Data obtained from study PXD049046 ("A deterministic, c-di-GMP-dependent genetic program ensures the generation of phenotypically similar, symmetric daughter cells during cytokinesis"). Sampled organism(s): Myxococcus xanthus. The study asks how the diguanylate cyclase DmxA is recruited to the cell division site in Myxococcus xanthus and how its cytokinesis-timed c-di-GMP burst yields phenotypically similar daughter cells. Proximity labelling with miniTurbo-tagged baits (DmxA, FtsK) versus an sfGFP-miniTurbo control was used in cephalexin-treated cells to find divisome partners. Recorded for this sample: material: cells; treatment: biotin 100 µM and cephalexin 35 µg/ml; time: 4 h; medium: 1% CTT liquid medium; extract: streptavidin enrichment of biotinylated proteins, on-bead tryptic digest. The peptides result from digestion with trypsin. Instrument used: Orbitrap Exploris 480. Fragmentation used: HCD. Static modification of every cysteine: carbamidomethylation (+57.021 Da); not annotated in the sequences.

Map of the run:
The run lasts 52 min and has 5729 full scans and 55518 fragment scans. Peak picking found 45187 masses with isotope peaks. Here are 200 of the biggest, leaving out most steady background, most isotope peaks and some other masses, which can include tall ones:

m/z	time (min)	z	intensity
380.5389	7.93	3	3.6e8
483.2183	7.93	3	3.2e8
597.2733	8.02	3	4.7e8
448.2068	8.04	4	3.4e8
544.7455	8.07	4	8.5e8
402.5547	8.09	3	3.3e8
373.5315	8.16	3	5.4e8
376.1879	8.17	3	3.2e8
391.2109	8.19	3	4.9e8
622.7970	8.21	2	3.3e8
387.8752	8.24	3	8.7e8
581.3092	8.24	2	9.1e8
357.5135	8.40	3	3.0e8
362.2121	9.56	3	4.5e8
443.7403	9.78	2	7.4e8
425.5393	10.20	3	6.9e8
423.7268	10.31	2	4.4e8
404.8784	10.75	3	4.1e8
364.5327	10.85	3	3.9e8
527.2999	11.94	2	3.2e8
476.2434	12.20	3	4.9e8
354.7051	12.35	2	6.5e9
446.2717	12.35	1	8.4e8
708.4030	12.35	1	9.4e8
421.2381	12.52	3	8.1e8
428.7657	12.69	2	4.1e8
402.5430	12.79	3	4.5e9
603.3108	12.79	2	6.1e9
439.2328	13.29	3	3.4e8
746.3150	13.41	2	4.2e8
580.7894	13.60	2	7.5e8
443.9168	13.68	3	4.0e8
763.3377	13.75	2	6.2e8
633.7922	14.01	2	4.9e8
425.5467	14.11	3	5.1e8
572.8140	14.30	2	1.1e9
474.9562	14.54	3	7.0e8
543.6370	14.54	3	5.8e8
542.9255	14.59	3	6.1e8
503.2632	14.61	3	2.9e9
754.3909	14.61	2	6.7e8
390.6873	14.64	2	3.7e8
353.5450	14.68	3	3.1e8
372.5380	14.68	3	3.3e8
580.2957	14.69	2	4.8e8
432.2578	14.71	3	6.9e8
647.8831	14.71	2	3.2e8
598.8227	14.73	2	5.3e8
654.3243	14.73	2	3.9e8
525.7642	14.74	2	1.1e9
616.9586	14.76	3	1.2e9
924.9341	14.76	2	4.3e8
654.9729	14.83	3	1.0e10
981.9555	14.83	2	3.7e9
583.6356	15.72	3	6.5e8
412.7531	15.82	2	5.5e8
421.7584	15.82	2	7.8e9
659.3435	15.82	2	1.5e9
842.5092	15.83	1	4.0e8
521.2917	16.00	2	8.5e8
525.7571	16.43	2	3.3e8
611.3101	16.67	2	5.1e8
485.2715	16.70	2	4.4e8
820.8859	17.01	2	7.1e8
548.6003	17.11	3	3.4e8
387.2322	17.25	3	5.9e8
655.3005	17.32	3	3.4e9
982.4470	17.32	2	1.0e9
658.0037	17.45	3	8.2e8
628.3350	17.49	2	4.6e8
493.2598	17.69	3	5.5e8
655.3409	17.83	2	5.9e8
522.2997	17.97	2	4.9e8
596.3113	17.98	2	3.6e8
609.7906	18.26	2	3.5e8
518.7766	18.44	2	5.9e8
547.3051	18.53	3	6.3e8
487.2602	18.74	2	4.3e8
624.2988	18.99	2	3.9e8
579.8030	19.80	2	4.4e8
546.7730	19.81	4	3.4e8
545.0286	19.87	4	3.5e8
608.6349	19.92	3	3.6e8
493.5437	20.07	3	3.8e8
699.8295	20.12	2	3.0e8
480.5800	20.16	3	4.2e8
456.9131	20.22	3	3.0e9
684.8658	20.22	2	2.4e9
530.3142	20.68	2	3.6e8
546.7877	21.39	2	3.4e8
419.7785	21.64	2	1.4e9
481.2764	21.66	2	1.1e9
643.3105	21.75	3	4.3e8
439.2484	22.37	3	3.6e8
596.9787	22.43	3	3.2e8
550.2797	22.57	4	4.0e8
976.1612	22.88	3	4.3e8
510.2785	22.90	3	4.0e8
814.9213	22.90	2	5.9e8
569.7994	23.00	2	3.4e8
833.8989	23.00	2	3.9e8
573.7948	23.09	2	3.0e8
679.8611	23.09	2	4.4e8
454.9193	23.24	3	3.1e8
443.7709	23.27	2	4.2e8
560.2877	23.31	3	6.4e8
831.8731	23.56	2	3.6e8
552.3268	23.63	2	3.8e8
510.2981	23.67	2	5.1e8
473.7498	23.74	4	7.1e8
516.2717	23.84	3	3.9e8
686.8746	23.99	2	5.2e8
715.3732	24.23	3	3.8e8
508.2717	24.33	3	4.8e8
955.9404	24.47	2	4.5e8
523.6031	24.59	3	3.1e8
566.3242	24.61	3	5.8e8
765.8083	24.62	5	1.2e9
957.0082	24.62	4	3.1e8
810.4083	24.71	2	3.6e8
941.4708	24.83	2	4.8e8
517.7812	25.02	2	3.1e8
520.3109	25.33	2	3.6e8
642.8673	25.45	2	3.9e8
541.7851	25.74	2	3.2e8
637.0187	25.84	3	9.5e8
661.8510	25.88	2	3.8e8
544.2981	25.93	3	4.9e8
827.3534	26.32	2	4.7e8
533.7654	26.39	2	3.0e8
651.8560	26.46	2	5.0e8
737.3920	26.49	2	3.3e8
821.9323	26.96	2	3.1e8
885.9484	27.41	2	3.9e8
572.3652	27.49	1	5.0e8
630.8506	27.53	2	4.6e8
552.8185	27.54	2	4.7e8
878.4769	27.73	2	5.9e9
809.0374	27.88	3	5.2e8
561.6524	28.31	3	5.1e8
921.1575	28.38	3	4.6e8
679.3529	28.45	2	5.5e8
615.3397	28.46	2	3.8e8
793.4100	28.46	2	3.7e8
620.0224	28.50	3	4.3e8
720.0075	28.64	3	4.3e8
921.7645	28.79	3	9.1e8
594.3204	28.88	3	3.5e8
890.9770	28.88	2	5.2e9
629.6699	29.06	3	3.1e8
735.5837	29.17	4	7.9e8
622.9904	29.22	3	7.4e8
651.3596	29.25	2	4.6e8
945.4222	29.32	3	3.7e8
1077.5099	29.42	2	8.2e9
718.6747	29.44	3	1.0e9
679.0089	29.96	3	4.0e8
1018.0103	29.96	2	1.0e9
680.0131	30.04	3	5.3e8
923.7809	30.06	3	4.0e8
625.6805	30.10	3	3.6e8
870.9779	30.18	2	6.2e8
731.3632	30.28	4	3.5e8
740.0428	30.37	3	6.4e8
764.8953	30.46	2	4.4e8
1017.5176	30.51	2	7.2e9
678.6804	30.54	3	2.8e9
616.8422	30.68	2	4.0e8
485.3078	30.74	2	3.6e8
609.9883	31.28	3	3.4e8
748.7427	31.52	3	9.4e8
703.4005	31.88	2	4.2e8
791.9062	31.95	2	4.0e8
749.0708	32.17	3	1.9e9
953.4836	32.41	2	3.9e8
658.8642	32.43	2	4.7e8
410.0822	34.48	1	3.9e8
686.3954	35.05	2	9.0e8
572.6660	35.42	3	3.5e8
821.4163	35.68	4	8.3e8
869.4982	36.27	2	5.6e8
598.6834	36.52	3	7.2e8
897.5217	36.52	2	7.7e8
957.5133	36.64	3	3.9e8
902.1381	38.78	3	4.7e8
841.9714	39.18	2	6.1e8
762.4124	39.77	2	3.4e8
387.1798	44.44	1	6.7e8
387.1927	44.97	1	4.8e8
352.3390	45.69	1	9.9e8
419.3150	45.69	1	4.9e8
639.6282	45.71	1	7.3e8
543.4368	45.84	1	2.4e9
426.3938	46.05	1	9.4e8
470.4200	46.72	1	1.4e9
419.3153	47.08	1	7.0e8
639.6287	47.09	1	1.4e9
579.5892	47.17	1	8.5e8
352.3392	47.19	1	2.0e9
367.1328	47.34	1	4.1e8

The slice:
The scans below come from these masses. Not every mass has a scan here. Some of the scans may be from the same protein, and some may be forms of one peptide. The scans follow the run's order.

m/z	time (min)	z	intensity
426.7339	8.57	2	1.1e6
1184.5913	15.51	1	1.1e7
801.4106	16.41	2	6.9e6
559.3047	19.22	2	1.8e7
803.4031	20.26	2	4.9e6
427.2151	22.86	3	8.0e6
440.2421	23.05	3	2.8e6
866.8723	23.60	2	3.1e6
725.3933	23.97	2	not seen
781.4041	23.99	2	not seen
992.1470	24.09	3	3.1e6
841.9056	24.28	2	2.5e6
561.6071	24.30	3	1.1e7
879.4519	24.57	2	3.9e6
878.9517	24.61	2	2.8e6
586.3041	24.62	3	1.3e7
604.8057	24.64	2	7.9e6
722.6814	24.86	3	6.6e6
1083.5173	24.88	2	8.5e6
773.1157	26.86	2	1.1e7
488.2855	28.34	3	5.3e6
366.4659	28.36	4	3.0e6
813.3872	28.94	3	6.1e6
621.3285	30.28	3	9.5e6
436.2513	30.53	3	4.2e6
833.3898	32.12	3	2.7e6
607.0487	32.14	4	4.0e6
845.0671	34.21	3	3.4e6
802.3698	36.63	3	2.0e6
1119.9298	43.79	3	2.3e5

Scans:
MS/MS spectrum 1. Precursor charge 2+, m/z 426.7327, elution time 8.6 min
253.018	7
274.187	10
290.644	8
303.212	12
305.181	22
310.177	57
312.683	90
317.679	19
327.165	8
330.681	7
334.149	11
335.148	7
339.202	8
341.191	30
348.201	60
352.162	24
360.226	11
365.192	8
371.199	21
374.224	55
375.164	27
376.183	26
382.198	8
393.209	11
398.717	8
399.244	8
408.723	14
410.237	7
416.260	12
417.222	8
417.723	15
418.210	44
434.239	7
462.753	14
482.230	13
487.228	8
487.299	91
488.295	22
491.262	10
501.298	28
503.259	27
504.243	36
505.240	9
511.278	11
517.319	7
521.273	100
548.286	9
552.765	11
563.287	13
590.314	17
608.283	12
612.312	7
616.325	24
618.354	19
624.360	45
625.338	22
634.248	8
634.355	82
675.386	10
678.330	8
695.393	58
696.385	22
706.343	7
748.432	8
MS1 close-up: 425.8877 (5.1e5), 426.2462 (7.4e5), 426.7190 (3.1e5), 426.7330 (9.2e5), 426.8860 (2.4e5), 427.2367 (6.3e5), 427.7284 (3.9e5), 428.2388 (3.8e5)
Top hit: HVDPVTGK (very likely)
Interpreted peaks: 305.181 y3, 501.298 y5, 616.325 y6, 352.162 b3, 548.286 b5, 706.343 b7, 334.149 b3-H2O, 417.723 precursor-H2O++, 418.210 precursor-NH3++

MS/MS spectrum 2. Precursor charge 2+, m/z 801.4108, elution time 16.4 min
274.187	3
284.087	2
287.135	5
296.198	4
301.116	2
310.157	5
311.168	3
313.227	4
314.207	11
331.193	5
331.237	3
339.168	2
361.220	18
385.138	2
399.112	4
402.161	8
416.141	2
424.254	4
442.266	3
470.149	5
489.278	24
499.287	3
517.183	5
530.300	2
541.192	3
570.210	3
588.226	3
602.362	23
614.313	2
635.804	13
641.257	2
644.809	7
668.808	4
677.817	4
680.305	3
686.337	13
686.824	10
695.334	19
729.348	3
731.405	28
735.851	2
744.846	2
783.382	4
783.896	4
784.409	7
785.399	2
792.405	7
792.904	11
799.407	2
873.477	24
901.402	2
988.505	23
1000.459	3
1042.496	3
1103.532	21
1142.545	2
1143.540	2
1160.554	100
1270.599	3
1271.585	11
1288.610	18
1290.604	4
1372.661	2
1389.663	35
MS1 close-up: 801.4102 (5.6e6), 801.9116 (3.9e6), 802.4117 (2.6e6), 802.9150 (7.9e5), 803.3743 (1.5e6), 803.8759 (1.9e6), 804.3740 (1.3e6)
Top hit: LVTQGDDAAEIQSVR (likely) or LVTQGDDAAELQSVR (long shot)
Leucine and isoleucine cannot be told apart here.
Interpreted peaks, assuming the first: 274.187 y2, 361.220 y3, 489.278 y4, 602.362 y5, 731.405 y6, 873.477 y8, 988.505 y9, 1103.532 y10, 1160.554 y11, 1288.610 y12, 644.809 y12++, 1389.663 y13, 695.334 y13++, 314.207 b3, 442.266 b4, 499.287 b5, 614.313 b6, 1000.459 b10, 1142.545 y11-H2O, 1270.599 y12-H2O, 1271.585 y12-NH3, 635.804 y12-H2O++, 686.824 y13-NH3++, 296.198 b3-H2O, 424.254 b4-H2O, 792.405 precursor-H2O++, 792.904 precursor-NH3++, 287.135 TQG internal, 301.116 QGD internal, 402.161 TQGD internal, 416.141 QGDD internal, 1143.540 y11-H2O 13C

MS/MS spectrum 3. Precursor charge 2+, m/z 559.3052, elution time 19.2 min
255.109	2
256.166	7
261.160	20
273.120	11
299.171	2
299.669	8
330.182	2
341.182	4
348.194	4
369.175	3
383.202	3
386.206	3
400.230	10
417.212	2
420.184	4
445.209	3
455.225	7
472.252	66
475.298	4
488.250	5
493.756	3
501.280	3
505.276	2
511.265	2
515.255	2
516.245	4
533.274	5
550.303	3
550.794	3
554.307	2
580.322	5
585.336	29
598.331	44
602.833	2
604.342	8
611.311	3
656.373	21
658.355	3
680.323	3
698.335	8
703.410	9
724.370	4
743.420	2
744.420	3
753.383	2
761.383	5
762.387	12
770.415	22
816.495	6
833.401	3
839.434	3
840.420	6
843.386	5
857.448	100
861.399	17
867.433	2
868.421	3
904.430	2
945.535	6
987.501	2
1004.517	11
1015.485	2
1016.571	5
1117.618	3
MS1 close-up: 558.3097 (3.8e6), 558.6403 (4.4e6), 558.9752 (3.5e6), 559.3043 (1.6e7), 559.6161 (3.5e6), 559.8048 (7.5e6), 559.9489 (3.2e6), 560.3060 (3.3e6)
Top hit: LFSNALPAER (near certain)
Interpreted peaks: 472.252 y4, 585.336 y5, 656.373 y6, 770.415 y7, 857.448 y8, 1004.517 y9, 261.160 b2, 348.194 b3, 533.274 b5, 455.225 y4-NH3, 753.383 y7-NH3, 839.434 y8-H2O, 840.420 y8-NH3, 493.756 y9-H2O++, 330.182 b3-H2O, 445.209 b4-NH3, 516.245 b5-NH3, 505.276 a5, 550.303 precursor-H2O++, 550.794 precursor-NH3++, 255.109 SNA-H2O internal, 273.120 SNA internal, 299.171 NAL internal, 386.206 SNAL internal

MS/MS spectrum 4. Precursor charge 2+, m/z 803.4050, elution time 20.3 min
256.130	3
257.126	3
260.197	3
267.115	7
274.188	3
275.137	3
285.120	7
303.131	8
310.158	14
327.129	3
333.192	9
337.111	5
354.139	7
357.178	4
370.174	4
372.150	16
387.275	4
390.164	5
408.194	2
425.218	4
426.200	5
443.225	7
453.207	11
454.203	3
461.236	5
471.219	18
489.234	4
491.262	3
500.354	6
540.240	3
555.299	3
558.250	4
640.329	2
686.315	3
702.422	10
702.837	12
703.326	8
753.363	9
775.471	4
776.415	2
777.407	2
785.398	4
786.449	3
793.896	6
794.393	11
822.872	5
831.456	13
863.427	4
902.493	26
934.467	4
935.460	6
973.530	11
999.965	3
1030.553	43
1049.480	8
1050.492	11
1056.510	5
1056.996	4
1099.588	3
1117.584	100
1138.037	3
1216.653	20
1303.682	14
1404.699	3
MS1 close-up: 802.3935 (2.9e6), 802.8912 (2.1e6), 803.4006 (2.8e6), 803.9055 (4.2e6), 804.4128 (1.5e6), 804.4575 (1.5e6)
Top hit: SGGTSVSGAAESDLLVR (near certain)
Interpreted peaks: 274.188 y2, 387.275 y3, 500.354 y4, 702.422 y6, 831.456 y7, 902.493 y8, 973.530 y9, 1030.553 y10, 1117.584 y11, 1216.653 y12, 1303.682 y13, 303.131 b4, 390.164 b5, 489.234 b6, 1099.588 y11-H2O, 285.120 b4-H2O, 372.150 b5-H2O, 471.219 b6-H2O, 558.250 b7-H2O, 686.315 b9-H2O, 275.137 a4, 461.236 a6, 794.393 precursor-H2O++

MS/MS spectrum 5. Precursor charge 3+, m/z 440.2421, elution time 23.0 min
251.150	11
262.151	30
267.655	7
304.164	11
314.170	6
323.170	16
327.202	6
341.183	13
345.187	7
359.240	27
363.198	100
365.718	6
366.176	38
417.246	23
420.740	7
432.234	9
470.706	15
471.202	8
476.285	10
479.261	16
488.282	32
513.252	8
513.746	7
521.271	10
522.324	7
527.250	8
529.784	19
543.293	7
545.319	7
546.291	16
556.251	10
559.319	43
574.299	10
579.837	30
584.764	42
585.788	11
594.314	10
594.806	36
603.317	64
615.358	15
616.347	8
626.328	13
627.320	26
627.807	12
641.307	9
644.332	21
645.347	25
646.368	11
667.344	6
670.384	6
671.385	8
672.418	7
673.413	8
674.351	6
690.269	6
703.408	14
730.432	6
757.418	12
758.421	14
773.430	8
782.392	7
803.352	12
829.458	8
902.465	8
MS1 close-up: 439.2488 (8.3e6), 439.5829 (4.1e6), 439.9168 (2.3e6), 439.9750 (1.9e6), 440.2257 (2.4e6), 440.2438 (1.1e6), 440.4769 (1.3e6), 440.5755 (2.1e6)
Top hit: LFRVEQELER (near certain)
Interpreted peaks: 304.164 y2, 417.246 y3, 546.291 y4, 674.351 y5, 529.784 y8++, 603.317 y9++, 773.430 b6, 902.465 b7, 521.271 y8-NH3++, 594.314 y9-H2O++, 594.806 y9-NH3++
Another precursor seems to contribute: DIHLMGYSHGGLITSR, 4+, precursor 439.98. Ions: 262.151 y2, 363.198 y3, 366.176 b3, 476.285 y4, 479.261 b4, 703.408 y7

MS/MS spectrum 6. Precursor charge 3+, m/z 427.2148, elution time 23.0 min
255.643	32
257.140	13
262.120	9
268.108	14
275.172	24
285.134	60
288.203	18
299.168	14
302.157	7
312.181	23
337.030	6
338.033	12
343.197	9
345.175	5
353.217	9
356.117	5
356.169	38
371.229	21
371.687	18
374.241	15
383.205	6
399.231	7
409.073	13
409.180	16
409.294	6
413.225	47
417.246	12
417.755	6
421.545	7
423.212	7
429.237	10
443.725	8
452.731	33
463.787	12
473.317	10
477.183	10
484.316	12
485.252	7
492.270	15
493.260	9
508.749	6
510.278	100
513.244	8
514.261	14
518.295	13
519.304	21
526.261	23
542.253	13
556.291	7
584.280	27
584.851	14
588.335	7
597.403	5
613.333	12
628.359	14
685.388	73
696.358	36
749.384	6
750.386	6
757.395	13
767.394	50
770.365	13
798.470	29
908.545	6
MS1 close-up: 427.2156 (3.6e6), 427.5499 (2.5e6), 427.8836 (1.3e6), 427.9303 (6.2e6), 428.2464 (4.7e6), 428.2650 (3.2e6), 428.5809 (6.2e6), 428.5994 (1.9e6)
Top hit: DIFHAWPTHR (toss-up) or DLFHAWPTHR (toss-up)
Leucine and isoleucine cannot be told apart here.
Interpreted peaks, assuming the first: 312.181 y2, 413.225 y3, 510.278 y4, 255.643 y4++, 696.358 y5, 767.394 y6, 452.731 y7++, 302.157 y7+++, 526.261 y8++, 513.244 b4, 584.280 b5, 770.365 b6, 492.270 y4-H2O, 749.384 y6-H2O, 443.725 y7-H2O++, 485.252 a4, 556.291 a5, 421.545 precursor-NH3+++, 356.169 FHA internal, 542.253 FHAW internal
Another precursor seems to contribute: LLEKLPDVVAGK, 3+, precursor 427.93. Ions: 275.172 y3, 374.241 y4, 484.316 b4, 588.335 y6, 685.388 y7, 798.470 y8, 908.545 b8

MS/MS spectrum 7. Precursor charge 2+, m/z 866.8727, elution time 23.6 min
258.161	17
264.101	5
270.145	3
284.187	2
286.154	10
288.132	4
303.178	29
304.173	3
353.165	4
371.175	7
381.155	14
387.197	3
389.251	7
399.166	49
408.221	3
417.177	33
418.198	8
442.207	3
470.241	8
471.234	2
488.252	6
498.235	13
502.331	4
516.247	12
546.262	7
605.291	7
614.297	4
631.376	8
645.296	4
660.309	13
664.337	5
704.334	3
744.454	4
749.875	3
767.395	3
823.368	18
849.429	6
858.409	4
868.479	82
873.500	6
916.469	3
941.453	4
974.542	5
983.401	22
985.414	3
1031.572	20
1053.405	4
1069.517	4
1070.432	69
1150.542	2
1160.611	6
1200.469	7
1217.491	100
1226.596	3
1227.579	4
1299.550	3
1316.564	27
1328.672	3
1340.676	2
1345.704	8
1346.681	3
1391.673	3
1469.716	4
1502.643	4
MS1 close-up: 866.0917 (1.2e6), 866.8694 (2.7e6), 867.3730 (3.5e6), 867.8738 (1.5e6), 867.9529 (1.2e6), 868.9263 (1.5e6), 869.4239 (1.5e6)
Top hit: ETWVFSCYNQDQR (near certain)
Interpreted peaks: 303.178 y2, 418.198 y3, 546.262 y4, 660.309 y5, 823.368 y6, 983.401 y7, 1070.432 y8, 1217.491 y9, 1316.564 y10, 1502.643 y11, 417.177 b3, 516.247 b4, 286.154 y2-NH3, 1053.405 y8-NH3, 1200.469 y9-NH3, 1299.550 y10-NH3, 399.166 b3-H2O, 498.235 b4-H2O, 645.296 b5-H2O, 488.252 a4, 288.132 TW internal
Another precursor seems to contribute: LSSTQGEGTEIEITLR, 2+, precursor 867.45. Ions: 389.251 y3, 502.331 y4, 631.376 y5, 873.500 y7, 1031.572 y9, 1160.611 y10

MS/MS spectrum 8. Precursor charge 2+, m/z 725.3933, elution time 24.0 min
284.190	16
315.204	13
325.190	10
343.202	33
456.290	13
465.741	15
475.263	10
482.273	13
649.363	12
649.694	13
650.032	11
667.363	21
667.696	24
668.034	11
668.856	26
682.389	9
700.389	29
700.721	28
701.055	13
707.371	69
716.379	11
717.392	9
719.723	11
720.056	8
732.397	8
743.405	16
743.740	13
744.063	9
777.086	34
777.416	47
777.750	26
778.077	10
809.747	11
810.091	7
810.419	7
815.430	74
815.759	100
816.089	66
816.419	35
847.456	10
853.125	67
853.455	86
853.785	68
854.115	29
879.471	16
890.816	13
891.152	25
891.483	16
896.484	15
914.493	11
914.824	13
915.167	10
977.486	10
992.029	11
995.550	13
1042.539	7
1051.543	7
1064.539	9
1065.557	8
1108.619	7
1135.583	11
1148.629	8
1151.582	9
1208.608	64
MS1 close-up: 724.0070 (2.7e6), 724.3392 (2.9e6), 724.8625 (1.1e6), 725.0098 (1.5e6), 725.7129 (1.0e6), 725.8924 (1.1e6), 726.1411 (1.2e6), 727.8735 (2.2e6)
Top hit: LKGSGQFFELPAR (near certain)
Interpreted peaks: 343.202 y3, 456.290 y4, 732.397 y6, 879.471 y7, 1064.539 y9, 1151.582 y10, 1208.608 y11, 668.856 y12++, 700.389 b7-H2O, 847.456 b8-H2O, 977.486 b9-NH3, 716.379 precursor-H2O++

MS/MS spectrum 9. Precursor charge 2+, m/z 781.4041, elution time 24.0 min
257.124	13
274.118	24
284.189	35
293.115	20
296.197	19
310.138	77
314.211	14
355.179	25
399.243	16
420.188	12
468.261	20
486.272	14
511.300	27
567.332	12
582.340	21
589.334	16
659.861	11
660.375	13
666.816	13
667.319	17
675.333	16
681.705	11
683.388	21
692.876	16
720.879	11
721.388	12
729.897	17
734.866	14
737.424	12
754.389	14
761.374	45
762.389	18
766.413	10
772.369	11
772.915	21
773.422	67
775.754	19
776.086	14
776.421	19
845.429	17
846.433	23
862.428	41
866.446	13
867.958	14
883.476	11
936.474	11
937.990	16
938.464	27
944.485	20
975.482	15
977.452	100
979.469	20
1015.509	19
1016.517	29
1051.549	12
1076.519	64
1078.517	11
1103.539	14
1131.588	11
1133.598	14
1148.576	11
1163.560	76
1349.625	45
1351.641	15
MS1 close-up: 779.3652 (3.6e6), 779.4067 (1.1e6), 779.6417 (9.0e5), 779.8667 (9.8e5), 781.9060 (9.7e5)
Top hit: IVWSVDTGDTIEAR (very likely)
Interpreted peaks: 589.334 y5, 761.374 y7, 862.428 y8, 977.452 y9, 1076.519 y10, 1163.560 y11, 1349.625 y12, 675.333 y12++, 399.243 b3, 486.272 b4, 666.816 y12-NH3++, 468.261 b4-H2O, 567.332 b5-H2O, 667.319 y12-NH3++ 13C

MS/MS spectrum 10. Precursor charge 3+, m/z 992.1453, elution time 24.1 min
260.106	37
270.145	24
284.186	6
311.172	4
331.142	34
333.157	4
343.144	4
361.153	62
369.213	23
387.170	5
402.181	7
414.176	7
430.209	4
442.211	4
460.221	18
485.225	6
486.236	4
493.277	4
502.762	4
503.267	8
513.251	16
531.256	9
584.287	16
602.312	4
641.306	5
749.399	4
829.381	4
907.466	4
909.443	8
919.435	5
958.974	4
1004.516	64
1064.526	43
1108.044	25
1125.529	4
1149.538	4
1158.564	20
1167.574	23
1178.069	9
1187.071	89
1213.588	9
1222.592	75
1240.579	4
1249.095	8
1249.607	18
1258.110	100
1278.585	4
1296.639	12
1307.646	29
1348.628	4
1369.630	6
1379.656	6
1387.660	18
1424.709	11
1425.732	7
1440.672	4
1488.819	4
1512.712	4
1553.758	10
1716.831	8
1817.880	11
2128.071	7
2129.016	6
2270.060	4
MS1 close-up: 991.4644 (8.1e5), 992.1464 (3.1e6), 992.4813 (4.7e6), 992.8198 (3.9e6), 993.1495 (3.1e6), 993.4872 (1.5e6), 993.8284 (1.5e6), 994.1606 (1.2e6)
Top hit: TVCVAAGTSPNVTYEKEYPGTFQLDAR (near certain)
Interpreted peaks: 749.399 y6, 907.466 y8, 1004.516 y9, 502.762 y9++, 1167.574 y10, 584.287 y10++, 1296.639 y11, 1424.709 y12, 1553.758 y13, 1716.831 y14, 1817.880 y15, 909.443 y15++, 958.974 y16++, 2128.071 y18, 1064.526 y18++, 1108.044 y19++, 1158.564 y20++, 1222.592 y22++, 1258.110 y23++, 1387.660 y25++, 361.153 b3, 460.221 b4, 531.256 b5, 1187.071 b22++, 1307.646 b24++, 1149.538 y20-H2O++, 1213.588 y22-H2O++, 1249.095 y23-H2O++, 1249.607 y23-NH3++, 343.144 b3-H2O, 442.211 b4-H2O, 513.251 b5-H2O, 641.306 b7-H2O, 829.381 b9-H2O, 1240.579 b13-H2O, 1178.069 b22-H2O++, 333.157 a3, 503.267 a5, 260.106 VC internal, 311.172 PNV internal, 331.142 CVA internal, 402.181 CVAA internal, 430.209 VCVA internal

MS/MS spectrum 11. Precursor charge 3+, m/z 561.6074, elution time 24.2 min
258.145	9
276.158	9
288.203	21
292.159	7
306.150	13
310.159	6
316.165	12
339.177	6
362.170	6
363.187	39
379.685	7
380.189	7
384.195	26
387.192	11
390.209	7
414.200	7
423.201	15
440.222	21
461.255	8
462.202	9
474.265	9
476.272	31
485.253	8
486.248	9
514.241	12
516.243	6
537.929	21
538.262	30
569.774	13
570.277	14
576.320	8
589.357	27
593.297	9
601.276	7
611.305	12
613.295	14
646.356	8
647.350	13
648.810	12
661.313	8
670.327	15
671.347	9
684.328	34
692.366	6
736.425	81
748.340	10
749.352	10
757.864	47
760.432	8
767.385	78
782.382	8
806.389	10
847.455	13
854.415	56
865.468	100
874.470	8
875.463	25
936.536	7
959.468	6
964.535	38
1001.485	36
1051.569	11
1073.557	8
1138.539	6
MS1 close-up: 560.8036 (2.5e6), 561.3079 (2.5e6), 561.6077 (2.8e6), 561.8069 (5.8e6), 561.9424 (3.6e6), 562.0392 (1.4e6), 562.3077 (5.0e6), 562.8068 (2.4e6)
Top hit: APFAASHFSPGQFYR (near certain)
Interpreted peaks: 485.253 y3, 670.327 y5, 767.385 y6, 384.195 y6++, 854.415 y7, 1001.485 y8, 1138.539 y9, 569.774 y9++, 613.295 y10++, 648.810 y11++, 684.328 y12++, 757.864 y13++, 806.389 y14++, 537.929 y14+++, 316.165 b3, 749.352 y13-NH3++, 538.262 y14+++ 13C, 570.277 y9++ 13C
Another precursor seems to contribute: ASVEFILSEK, 2+, precursor 561.81. Ions: 258.145 b3, 276.158 y2, 363.187 y3, 476.272 y4, 589.357 y5, 736.425 y6, 847.455 b8, 865.468 y7, 964.535 y8, 1051.569 y9

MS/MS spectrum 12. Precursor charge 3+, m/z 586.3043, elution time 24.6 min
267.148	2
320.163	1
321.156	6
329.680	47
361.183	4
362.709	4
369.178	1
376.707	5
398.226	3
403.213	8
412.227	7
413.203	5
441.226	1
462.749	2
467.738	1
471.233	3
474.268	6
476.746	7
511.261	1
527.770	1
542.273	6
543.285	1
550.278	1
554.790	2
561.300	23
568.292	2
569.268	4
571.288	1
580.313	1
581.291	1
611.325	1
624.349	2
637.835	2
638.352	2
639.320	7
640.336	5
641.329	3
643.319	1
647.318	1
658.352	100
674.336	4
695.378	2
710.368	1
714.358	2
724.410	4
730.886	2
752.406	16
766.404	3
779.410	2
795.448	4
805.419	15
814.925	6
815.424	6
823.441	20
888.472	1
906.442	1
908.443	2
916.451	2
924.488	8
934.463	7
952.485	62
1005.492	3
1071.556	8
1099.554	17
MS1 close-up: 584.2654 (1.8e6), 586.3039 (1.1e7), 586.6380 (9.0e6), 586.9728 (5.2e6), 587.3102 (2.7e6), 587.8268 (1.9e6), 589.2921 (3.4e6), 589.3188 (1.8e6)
Top hit: GAADRPALAEFPSLDAR (near certain)
Interpreted peaks: 361.183 y3, 474.268 y4, 561.300 y5, 658.352 y6, 329.680 y6++, 805.419 y7, 403.213 y7++, 934.463 y8, 467.738 y8++, 1005.492 y9, 779.410 y14++, 814.925 y15++, 471.233 b5, 639.320 b7, 320.163 b7++, 752.406 b8, 376.707 b8++, 823.441 b9, 412.227 b9++, 952.485 b10, 476.746 b10++, 1099.554 b11, 550.278 b11++, 543.285 y5-H2O, 640.336 y6-H2O, 641.329 y6-NH3, 916.451 y8-H2O, 611.325 a7, 724.410 a8, 795.448 a9, 924.488 a10, 1071.556 a11, 413.203 PSLD internal, 815.424 y15++ 13C

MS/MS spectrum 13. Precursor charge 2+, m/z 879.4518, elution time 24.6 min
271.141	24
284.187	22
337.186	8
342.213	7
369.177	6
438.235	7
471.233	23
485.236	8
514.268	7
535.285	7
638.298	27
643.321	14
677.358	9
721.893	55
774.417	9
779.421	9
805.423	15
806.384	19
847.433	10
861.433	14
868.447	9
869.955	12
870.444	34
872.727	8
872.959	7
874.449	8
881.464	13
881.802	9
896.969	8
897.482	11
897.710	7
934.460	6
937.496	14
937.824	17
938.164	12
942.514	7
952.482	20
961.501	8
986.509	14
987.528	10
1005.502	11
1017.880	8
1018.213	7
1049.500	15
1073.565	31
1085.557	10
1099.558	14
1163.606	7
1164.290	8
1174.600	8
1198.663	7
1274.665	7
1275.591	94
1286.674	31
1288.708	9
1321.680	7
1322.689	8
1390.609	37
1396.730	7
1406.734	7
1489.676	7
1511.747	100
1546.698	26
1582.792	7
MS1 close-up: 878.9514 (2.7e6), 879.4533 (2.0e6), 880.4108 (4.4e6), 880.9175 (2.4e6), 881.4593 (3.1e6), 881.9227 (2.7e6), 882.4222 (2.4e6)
Top hit: GAADRPALAEFPSLDAR picked at isotope +1 (near certain)
Interpreted peaks: 805.423 y7, 934.460 y8, 1005.502 y9, 1286.674 y12, 721.893 y13++, 471.233 b5, 952.482 b10, 1099.558 b11, 1396.730 b14, 1511.747 b15, 1582.792 b16, 869.955 precursor-H2O++, 870.444 precursor-NH3++

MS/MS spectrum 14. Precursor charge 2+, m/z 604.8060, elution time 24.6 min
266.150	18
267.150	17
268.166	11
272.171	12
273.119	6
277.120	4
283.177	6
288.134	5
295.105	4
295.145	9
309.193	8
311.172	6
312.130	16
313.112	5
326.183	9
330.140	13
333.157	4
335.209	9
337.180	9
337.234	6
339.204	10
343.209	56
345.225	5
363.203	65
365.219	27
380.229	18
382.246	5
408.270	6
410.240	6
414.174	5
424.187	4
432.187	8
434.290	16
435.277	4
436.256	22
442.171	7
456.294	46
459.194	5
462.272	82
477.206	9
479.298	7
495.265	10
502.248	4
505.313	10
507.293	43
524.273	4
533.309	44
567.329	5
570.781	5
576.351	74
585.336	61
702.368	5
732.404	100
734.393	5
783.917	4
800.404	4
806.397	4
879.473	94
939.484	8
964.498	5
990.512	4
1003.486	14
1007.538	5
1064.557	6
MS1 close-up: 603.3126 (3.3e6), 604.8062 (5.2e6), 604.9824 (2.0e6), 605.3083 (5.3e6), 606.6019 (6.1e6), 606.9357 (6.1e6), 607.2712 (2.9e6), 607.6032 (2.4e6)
Compared with scan 8, the neutral mass is about 241.17 Da lighter. The peaks in common include scan 8's y3, y4, y6, y7 and y9.
Top hit: GSGQFFELPAR (near certain)
Interpreted peaks: 343.209 y3, 456.294 y4, 585.336 y5, 732.404 y6, 879.473 y7, 1007.538 y8, 1064.557 y9, 330.140 b4, 477.206 b5, 326.183 y3-NH3, 567.329 y5-H2O, 990.512 y8-NH3, 495.265 y8-H2O++, 524.273 y9-NH3++, 312.130 b4-H2O, 313.112 b4-NH3, 459.194 b5-H2O, 267.150 FF-CO internal, 273.119 SGQ internal, 277.120 FE internal, 295.145 FF internal, 333.157 GQF internal, 424.187 FFE internal

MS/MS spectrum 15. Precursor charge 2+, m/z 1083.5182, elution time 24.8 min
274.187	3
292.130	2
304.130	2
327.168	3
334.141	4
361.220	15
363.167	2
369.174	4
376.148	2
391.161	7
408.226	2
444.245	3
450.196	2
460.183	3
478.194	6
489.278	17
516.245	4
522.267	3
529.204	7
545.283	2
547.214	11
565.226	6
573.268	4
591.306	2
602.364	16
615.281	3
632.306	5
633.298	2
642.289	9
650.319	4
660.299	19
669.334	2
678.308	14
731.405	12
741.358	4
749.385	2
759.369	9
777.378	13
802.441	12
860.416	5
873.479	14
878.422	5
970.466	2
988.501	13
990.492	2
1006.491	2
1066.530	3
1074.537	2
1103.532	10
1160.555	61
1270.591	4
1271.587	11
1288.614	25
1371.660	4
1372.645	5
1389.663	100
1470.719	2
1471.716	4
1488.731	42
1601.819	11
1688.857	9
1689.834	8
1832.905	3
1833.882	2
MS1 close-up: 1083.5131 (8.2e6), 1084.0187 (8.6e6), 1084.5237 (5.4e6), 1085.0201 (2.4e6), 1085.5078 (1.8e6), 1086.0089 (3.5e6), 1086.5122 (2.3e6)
Top hit: DAFGSSLVTQGDDAAELQSVR (toss-up) or DAFGSSLVTQGDDAAEIQSVR (toss-up)
Leucine and isoleucine cannot be told apart here.
Interpreted peaks, assuming the first: 274.187 y2, 361.220 y3, 489.278 y4, 602.364 y5, 731.405 y6, 802.441 y7, 873.479 y8, 988.501 y9, 1103.532 y10, 1160.555 y11, 1288.614 y12, 1389.663 y13, 1488.731 y14, 1601.819 y15, 1688.857 y16, 1832.905 y18, 990.492 y19++, 334.141 b3, 391.161 b4, 478.194 b5, 565.226 b6, 678.308 b7, 777.378 b8, 878.422 b9, 1006.491 b10, 1270.591 y12-H2O, 1271.587 y12-NH3, 1371.660 y13-H2O, 1372.645 y13-NH3, 1470.719 y14-H2O, 1471.716 y14-NH3, 460.183 b5-H2O, 547.214 b6-H2O, 660.299 b7-H2O, 759.369 b8-H2O, 860.416 b9-H2O, 363.167 a4, 450.196 a5, 650.319 a7, 749.385 a8, 292.130 FGS internal

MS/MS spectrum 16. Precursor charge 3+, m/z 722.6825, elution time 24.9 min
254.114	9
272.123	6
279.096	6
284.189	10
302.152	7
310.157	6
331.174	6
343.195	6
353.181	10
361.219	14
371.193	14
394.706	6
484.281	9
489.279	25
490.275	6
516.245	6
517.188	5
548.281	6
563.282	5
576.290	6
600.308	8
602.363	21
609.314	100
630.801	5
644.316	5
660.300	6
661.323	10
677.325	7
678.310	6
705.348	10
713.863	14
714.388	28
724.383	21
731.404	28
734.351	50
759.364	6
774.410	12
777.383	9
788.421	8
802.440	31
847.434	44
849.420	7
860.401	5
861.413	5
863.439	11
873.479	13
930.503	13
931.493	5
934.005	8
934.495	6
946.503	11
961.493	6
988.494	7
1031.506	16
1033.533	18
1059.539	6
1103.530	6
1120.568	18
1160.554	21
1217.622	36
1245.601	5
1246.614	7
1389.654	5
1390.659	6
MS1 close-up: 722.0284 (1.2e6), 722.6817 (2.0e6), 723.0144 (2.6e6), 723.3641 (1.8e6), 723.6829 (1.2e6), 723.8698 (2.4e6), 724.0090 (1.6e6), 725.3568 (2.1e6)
Top hit: DAFGSSLVTQGDDAAELQSVR (toss-up) or DAFGSSLVTQGDDAAEIQSVR (toss-up)
Leucine and isoleucine cannot be told apart here.
Interpreted peaks, assuming the first: 361.219 y3, 489.279 y4, 602.363 y5, 731.404 y6, 802.440 y7, 873.479 y8, 988.494 y9, 1103.530 y10, 1160.554 y11, 1389.654 y13, 678.310 b7, 777.383 b8, 660.300 b7-H2O, 759.364 b8-H2O, 254.114 AAE-H2O internal, 272.123 AAE internal, 353.181 ELQ-H2O internal, 371.193 ELQ internal, 1390.659 y13 13C
Another precursor seems to contribute: EVPSSVIGEEIMR, 2+, precursor 723.37. Ions: 677.325 y5, 734.351 y6, 847.434 y7, 946.503 y8, 1033.533 y9, 1120.568 y10, 1217.622 y11

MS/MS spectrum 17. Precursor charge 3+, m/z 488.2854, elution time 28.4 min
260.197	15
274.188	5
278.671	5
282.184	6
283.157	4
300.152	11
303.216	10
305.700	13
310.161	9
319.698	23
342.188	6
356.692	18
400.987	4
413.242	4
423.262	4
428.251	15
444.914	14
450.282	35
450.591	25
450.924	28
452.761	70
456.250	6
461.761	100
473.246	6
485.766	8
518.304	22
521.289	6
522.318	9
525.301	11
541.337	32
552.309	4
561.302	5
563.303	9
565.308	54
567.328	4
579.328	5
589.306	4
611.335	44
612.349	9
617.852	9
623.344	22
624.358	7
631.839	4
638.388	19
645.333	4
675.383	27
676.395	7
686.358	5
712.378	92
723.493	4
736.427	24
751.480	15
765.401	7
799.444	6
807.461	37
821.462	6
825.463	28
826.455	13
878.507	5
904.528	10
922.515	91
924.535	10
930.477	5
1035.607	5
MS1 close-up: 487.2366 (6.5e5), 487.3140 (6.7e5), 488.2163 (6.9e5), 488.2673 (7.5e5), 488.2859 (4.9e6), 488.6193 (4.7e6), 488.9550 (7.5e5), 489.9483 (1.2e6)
Top hit: LKGELPLFDFKR (near certain)
Interpreted peaks: 303.216 y2, 450.282 y3, 565.308 y4, 283.157 y4++, 712.378 y5, 356.692 y5++, 825.463 y6, 922.515 y7, 461.761 y7++, 1035.607 y8, 518.304 y8++, 611.335 y10++, 675.383 y11++, 450.591 y11+++, 428.251 b4, 541.337 b5, 638.388 b6, 319.698 b6++, 452.761 y7-H2O++, 282.184 b3-NH3, 450.924 y11+++ 13C

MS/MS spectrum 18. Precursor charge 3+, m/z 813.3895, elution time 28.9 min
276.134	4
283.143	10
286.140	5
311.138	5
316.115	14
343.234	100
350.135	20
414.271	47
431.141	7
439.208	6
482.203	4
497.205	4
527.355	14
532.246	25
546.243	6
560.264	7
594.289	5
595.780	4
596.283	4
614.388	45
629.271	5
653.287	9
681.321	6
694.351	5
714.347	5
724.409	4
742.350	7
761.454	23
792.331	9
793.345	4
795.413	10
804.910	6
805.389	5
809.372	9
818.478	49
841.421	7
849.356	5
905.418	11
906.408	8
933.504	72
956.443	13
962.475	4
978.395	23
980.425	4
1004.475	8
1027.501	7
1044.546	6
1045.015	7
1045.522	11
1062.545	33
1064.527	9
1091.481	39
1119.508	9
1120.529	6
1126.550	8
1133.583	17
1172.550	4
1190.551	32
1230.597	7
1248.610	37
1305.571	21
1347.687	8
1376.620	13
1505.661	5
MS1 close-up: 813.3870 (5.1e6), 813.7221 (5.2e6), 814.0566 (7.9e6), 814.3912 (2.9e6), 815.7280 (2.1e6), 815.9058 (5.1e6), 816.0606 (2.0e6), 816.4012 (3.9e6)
Top hit: GEYFQSHELVDAEDGFSLAPVK (near certain)
Interpreted peaks: 343.234 y3, 414.271 y4, 527.355 y5, 614.388 y6, 761.454 y7, 818.478 y8, 933.504 y9, 1062.545 y10, 1133.583 y11, 1248.610 y12, 1347.687 y13, 795.413 y15++, 1045.015 y19++, 1126.550 y20++, 350.135 b3, 497.205 b4, 849.356 b7, 978.395 b8, 1091.481 b9, 546.243 b9++, 1190.551 b10, 595.780 b10++, 1305.571 b11, 653.287 b11++, 1376.620 b12, 1505.661 b13, 1044.546 y10-H2O, 1045.522 y10-NH3, 1230.597 y12-H2O, 962.475 y18-H2O++, 1172.550 b10-H2O, 276.134 FQ internal, 283.143 YF-CO internal, 286.140 VDA internal, 311.138 YF internal, 316.115 DAE internal, 431.141 DAED internal, 482.203 QSHE internal, 596.283 b10++ 13C

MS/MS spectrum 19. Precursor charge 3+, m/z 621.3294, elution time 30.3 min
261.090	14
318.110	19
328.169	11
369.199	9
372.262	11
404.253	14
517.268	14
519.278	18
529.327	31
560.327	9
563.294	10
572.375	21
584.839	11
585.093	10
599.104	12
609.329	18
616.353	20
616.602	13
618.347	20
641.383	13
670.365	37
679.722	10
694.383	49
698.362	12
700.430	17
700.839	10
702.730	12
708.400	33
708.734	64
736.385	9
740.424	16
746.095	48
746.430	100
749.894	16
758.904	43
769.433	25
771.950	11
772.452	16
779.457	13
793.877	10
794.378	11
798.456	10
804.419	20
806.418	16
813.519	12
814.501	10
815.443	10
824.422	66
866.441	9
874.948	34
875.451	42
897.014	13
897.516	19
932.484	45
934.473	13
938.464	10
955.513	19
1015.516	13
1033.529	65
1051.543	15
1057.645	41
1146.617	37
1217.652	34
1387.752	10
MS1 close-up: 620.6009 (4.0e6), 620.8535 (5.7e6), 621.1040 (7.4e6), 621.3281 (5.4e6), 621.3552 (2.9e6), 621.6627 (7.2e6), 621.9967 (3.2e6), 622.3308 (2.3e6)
Top hit: LTMEGLALTGAWVDKEK (near certain)
Interpreted peaks: 404.253 y3, 519.278 y4, 618.347 y5, 804.419 y6, 932.484 y8, 1033.529 y9, 517.268 y9++, 1146.617 y10, 1217.652 y11, 609.329 y11++, 1387.752 y13, 694.383 y13++, 758.904 y14++, 824.422 y15++, 874.948 y16++, 1015.516 y9-H2O, 749.894 y14-H2O++, 866.441 y16-NH3++, 328.169 b3-H2O, 698.362 b7-H2O, 261.090 ME internal, 318.110 MEG internal, 875.451 y16++ 13C
Another precursor seems to contribute: SGVLSDKHLEEVKPFLQSIKPK, 4+, precursor 620.60. Ions: 372.262 y3, 572.375 y5, 700.430 y6, 813.519 y7, 1057.645 y9

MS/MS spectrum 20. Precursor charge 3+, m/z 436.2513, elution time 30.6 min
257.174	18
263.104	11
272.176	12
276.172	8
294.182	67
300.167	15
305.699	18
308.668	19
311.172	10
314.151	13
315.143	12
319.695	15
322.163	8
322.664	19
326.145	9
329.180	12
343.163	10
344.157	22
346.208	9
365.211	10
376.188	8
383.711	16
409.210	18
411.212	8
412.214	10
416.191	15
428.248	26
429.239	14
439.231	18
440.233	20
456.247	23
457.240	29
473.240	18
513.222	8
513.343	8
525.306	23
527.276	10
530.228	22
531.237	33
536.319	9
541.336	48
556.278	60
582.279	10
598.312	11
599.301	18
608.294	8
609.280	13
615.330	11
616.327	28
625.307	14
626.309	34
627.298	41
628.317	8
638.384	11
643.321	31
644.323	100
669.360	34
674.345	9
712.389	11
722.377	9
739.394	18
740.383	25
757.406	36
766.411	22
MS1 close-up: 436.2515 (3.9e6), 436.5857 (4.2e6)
Against scan 17, the neutral mass is about 156.10 Da lighter. Shared peaks include scan 17's b4, b5, b6 and b6++. Shifted by that mass: that scan's y3 to 294.182 (y2 here), y4 to 409.210 (y3 here), y5 to 556.278 (y4 here), y6 to 669.360 (y5 here), y7 to 766.411 (y6 here).
Top hit: LKGELPLFDFK (near certain)
Interpreted peaks: 294.182 y2, 409.210 y3, 556.278 y4, 669.360 y5, 766.411 y6, 383.711 y6++, 428.248 b4, 541.336 b5, 638.384 b6, 319.695 b6++, 276.172 y2-H2O, 513.343 a5, 376.188 LFD internal, 473.240 PLFD internal

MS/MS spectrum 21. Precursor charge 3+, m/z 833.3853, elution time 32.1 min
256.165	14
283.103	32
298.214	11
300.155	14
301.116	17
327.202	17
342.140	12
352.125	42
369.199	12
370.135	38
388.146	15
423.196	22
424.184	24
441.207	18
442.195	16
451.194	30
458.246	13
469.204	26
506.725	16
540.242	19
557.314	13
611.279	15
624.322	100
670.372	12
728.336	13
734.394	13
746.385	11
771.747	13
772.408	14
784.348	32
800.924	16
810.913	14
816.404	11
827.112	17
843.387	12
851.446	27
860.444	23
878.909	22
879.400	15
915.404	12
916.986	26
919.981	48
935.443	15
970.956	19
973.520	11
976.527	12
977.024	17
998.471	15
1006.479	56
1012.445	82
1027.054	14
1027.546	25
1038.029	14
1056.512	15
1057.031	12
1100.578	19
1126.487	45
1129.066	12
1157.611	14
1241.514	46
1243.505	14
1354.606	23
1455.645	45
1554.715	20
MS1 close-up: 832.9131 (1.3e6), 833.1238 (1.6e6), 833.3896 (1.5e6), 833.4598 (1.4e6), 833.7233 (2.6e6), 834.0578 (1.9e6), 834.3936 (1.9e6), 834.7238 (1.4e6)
Top hit: EGNSVAALAMVTLDNPMCPGTGHR (very likely)
Interpreted peaks: 369.199 y3, 624.322 y6, 784.348 y7, 1012.445 y9, 506.725 y9++, 1126.487 y10, 1241.514 y11, 1354.606 y12, 1455.645 y13, 1554.715 y14, 843.387 y15++, 935.443 y17++, 970.956 y18++, 1006.479 y19++, 301.116 b3, 388.146 b4, 283.103 b3-H2O, 370.135 b4-H2O, 469.204 b5-H2O, 540.242 b6-H2O, 611.279 b7-H2O, 256.165 AAL internal, 327.202 AALA internal

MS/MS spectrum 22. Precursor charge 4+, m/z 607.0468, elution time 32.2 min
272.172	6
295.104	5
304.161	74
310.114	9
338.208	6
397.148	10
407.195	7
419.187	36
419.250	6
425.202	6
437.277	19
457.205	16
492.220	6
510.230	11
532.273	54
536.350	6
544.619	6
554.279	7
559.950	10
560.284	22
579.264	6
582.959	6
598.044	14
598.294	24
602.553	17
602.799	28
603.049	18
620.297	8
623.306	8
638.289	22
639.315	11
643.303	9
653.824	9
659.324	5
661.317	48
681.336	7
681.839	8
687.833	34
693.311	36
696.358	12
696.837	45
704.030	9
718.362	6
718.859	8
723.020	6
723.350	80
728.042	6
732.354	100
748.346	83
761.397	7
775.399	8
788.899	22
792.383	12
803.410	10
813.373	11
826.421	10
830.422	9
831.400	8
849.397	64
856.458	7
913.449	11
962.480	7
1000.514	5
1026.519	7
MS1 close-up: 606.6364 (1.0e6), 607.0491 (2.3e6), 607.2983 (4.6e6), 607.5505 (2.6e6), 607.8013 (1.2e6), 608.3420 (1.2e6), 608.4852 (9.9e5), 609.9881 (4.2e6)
Top hit: N(deam)GHSLQPIRDWSALTSELDER (very likely)
Interpreted peaks: 304.161 y2, 419.187 y3, 532.273 y4, 661.317 y5, 748.346 y6, 849.397 y7, 425.202 y7++, 962.480 y8, 653.824 y11++, 310.114 b3, 397.148 b4, 510.230 b5, 638.289 b6, 560.284 b10++, 696.837 b12++, 732.354 b13++, 788.899 b14++, 559.950 b15+++, 643.303 y5-H2O, 492.220 b5-H2O, 830.422 b8-H2O, 831.400 b8-NH3, 687.833 b12-H2O++, 723.350 b13-H2O++, 602.553 precursor-H2O++++, 602.799 precursor-NH3++++, 603.049 precursor-NH3++++ 13C

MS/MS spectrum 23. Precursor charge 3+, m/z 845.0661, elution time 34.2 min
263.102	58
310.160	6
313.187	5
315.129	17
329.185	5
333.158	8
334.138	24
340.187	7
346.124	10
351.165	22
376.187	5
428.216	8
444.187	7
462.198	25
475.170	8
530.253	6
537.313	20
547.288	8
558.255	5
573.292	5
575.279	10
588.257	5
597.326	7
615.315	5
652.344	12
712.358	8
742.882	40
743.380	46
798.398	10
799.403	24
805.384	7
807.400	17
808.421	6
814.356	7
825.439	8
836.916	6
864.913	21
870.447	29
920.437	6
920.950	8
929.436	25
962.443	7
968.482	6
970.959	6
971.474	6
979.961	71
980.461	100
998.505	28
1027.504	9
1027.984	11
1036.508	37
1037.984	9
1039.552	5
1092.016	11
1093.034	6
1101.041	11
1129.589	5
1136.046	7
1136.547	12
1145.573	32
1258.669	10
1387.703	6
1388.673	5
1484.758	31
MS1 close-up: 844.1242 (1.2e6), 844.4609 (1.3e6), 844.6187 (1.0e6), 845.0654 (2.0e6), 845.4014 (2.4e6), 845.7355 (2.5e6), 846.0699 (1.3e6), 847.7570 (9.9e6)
Top hit: FDAQLTEDEPELFQAFDAYRK (near certain)
Interpreted peaks: 537.313 y4, 652.344 y5, 799.403 y6, 870.447 y7, 998.505 y8, 1145.573 y9, 573.292 y9++, 1258.669 y10, 1387.703 y11, 1484.758 y12, 742.882 y12++, 807.400 y13++, 864.913 y14++, 929.436 y15++, 979.961 y16++, 1036.508 y17++, 1136.046 y19++, 263.102 b2, 334.138 b3, 462.198 b4, 575.279 b5, 805.384 b7, 798.398 y13-H2O++, 920.437 y15-H2O++, 970.959 y16-H2O++, 1027.504 y17-H2O++, 1027.984 y17-NH3++, 1092.016 y18-NH3++, 444.187 b4-H2O, 558.255 b5-NH3, 547.288 a5, 313.187 AQL internal, 315.129 DAQ internal, 340.187 PEL internal, 346.124 TED internal, 428.216 DAQL internal, 475.170 TEDE internal, 615.315 PELFQ internal, 743.380 y12++ 13C, 980.461 y16++ 13C, 1136.547 y19++ 13C

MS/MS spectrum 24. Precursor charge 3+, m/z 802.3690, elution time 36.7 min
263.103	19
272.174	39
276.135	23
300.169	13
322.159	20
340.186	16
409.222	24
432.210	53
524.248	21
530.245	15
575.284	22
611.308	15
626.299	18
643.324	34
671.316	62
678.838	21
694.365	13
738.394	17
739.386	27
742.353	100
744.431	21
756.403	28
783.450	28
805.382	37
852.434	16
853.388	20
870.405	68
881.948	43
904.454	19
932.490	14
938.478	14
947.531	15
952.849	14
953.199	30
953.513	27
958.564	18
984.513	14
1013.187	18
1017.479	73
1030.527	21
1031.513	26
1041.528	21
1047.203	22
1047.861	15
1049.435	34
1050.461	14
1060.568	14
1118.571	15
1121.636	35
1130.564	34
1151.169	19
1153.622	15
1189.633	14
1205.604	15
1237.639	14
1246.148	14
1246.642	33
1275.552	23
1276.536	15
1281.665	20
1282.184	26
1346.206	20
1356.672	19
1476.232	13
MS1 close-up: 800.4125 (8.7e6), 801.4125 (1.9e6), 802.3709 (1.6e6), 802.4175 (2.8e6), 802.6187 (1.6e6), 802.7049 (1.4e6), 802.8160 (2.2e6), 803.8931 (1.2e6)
Against scan 23, the neutral mass is about 128.09 Da lighter. The peaks in common include scan 23's b2, b5 and b7. Moved by the same mass: that scan's y4 to 409.222 (y3 here), y5 to 524.248 (y4 here), y6 to 671.316 (y5 here), y7 to 742.353 (y6 here), y8 to 870.405 (y7 here).
Top hit: FDAQLTEDEPELFQAFDAYR (near certain)
Interpreted peaks: 409.222 y3, 524.248 y4, 671.316 y5, 742.353 y6, 870.405 y7, 1017.479 y8, 1130.564 y9, 1356.672 y11, 678.838 y11++, 263.103 b2, 575.284 b5, 805.382 b7, 1049.435 b9, 1275.552 b11, 853.388 y7-NH3, 340.186 PEL internal

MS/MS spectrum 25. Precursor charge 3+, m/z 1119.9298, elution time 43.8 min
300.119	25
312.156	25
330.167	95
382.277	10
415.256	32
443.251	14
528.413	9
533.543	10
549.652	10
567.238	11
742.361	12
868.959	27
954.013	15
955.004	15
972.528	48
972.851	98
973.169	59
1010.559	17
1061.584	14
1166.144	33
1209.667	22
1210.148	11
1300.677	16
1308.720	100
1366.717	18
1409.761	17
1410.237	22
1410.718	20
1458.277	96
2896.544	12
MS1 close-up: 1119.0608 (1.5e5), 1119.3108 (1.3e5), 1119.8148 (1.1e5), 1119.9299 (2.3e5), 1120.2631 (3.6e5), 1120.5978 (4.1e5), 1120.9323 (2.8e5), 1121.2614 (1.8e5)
Top hit: LTDLPSDPTSPLTLGLPGFVFEDLYRPAGLR (very likely)
Interpreted peaks: 868.959 y15++, 954.013 y17++, 1010.559 y18++, 1166.144 y21++, 1209.667 y22++, 1308.720 y24++, 1409.761 y26++, 1458.277 y27++, 330.167 b3, 443.251 b4, 742.361 b7, 312.156 b3-H2O, 415.256 a4, 300.119 PSD internal

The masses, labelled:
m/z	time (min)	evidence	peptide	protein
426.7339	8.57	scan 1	HVDPVTGK	FAD-binding FR-type domain-containing protein (Q1D1I7)
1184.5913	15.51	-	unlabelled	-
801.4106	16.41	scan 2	LVTQGDDAAEIQSVR (I or L uncertain)	FAD-binding FR-type domain-containing protein (Q1D1I7)
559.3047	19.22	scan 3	LFSNALPAER	FAD-binding FR-type domain-containing protein (Q1D1I7)
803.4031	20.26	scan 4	SGGTSVSGAAESDLLVR	FAD-binding FR-type domain-containing protein (Q1D1I7)
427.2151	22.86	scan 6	DIFHAWPTHR (I or L uncertain)	FAD-binding FR-type domain-containing protein (Q1D1I7)
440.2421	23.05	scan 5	LFRVEQELER	FAD-binding FR-type domain-containing protein (Q1D1I7)
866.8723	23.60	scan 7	ETWVFSCYNQDQR	FAD-binding FR-type domain-containing protein (Q1D1I7)
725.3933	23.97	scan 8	LKGSGQFFELPAR	FAD-binding FR-type domain-containing protein (Q1D1I7)
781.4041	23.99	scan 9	IVWSVDTGDTIEAR	FAD-binding FR-type domain-containing protein (Q1D1I7)
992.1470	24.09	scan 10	TVCVAAGTSPNVTYEKEYPGTFQLDAR	FAD-binding FR-type domain-containing protein (Q1D1I7)
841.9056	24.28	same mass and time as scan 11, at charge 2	APFAASHFSPGQFYR	FAD-binding FR-type domain-containing protein (Q1D1I7)
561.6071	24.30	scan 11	APFAASHFSPGQFYR	FAD-binding FR-type domain-containing protein (Q1D1I7)
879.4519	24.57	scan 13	GAADRPALAEFPSLDAR picked at isotope +1	FAD-binding FR-type domain-containing protein (Q1D1I7)
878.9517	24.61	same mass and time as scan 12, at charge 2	GAADRPALAEFPSLDAR	FAD-binding FR-type domain-containing protein (Q1D1I7)
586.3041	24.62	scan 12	GAADRPALAEFPSLDAR	FAD-binding FR-type domain-containing protein (Q1D1I7)
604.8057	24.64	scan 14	GSGQFFELPAR	FAD-binding FR-type domain-containing protein (Q1D1I7)
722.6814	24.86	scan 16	DAFGSSLVTQGDDAAELQSVR (I or L uncertain)	FAD-binding FR-type domain-containing protein (Q1D1I7)
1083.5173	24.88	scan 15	DAFGSSLVTQGDDAAELQSVR (I or L uncertain)	FAD-binding FR-type domain-containing protein (Q1D1I7)
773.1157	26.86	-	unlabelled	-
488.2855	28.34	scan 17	LKGELPLFDFKR	FAD-binding FR-type domain-containing protein (Q1D1I7)
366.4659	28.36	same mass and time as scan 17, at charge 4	LKGELPLFDFKR	FAD-binding FR-type domain-containing protein (Q1D1I7)
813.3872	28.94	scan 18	GEYFQSHELVDAEDGFSLAPVK	FAD-binding FR-type domain-containing protein (Q1D1I7)
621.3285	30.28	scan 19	LTMEGLALTGAWVDKEK	FAD-binding FR-type domain-containing protein (Q1D1I7)
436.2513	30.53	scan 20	LKGELPLFDFK	FAD-binding FR-type domain-containing protein (Q1D1I7)
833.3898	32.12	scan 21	EGNSVAALAMVTLDNPMCPGTGHR	FAD-binding FR-type domain-containing protein (Q1D1I7)
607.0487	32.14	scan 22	N(deam)GHSLQPIRDWSALTSELDER	FAD-binding FR-type domain-containing protein (Q1D1I7)
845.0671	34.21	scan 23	FDAQLTEDEPELFQAFDAYRK	FAD-binding FR-type domain-containing protein (Q1D1I7)
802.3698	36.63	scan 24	FDAQLTEDEPELFQAFDAYR	FAD-binding FR-type domain-containing protein (Q1D1I7)
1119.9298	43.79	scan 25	LTDLPSDPTSPLTLGLPGFVFEDLYRPAGLR	FAD-binding FR-type domain-containing protein (Q1D1I7)

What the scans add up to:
- Scans 1, 2, 3, 4, 5, 6, 7, 8, 9, 10, 11, 12, 13, 14, 15, 16, 17, 18, 19, 20, 21, 22, 23, 24 and 25: 23 peptides of FAD-binding FR-type domain-containing protein (MXAN_5336, Q1D1I7). These scans cover residues 4-34, 40-77, 89-98, 103-114, 125-141, 176-185, 211-231, 252-261, 371-394, 500-520, 786-847, 955-969, 985-1001, 1096-1109 and 1199-1219 of its 1259 residues.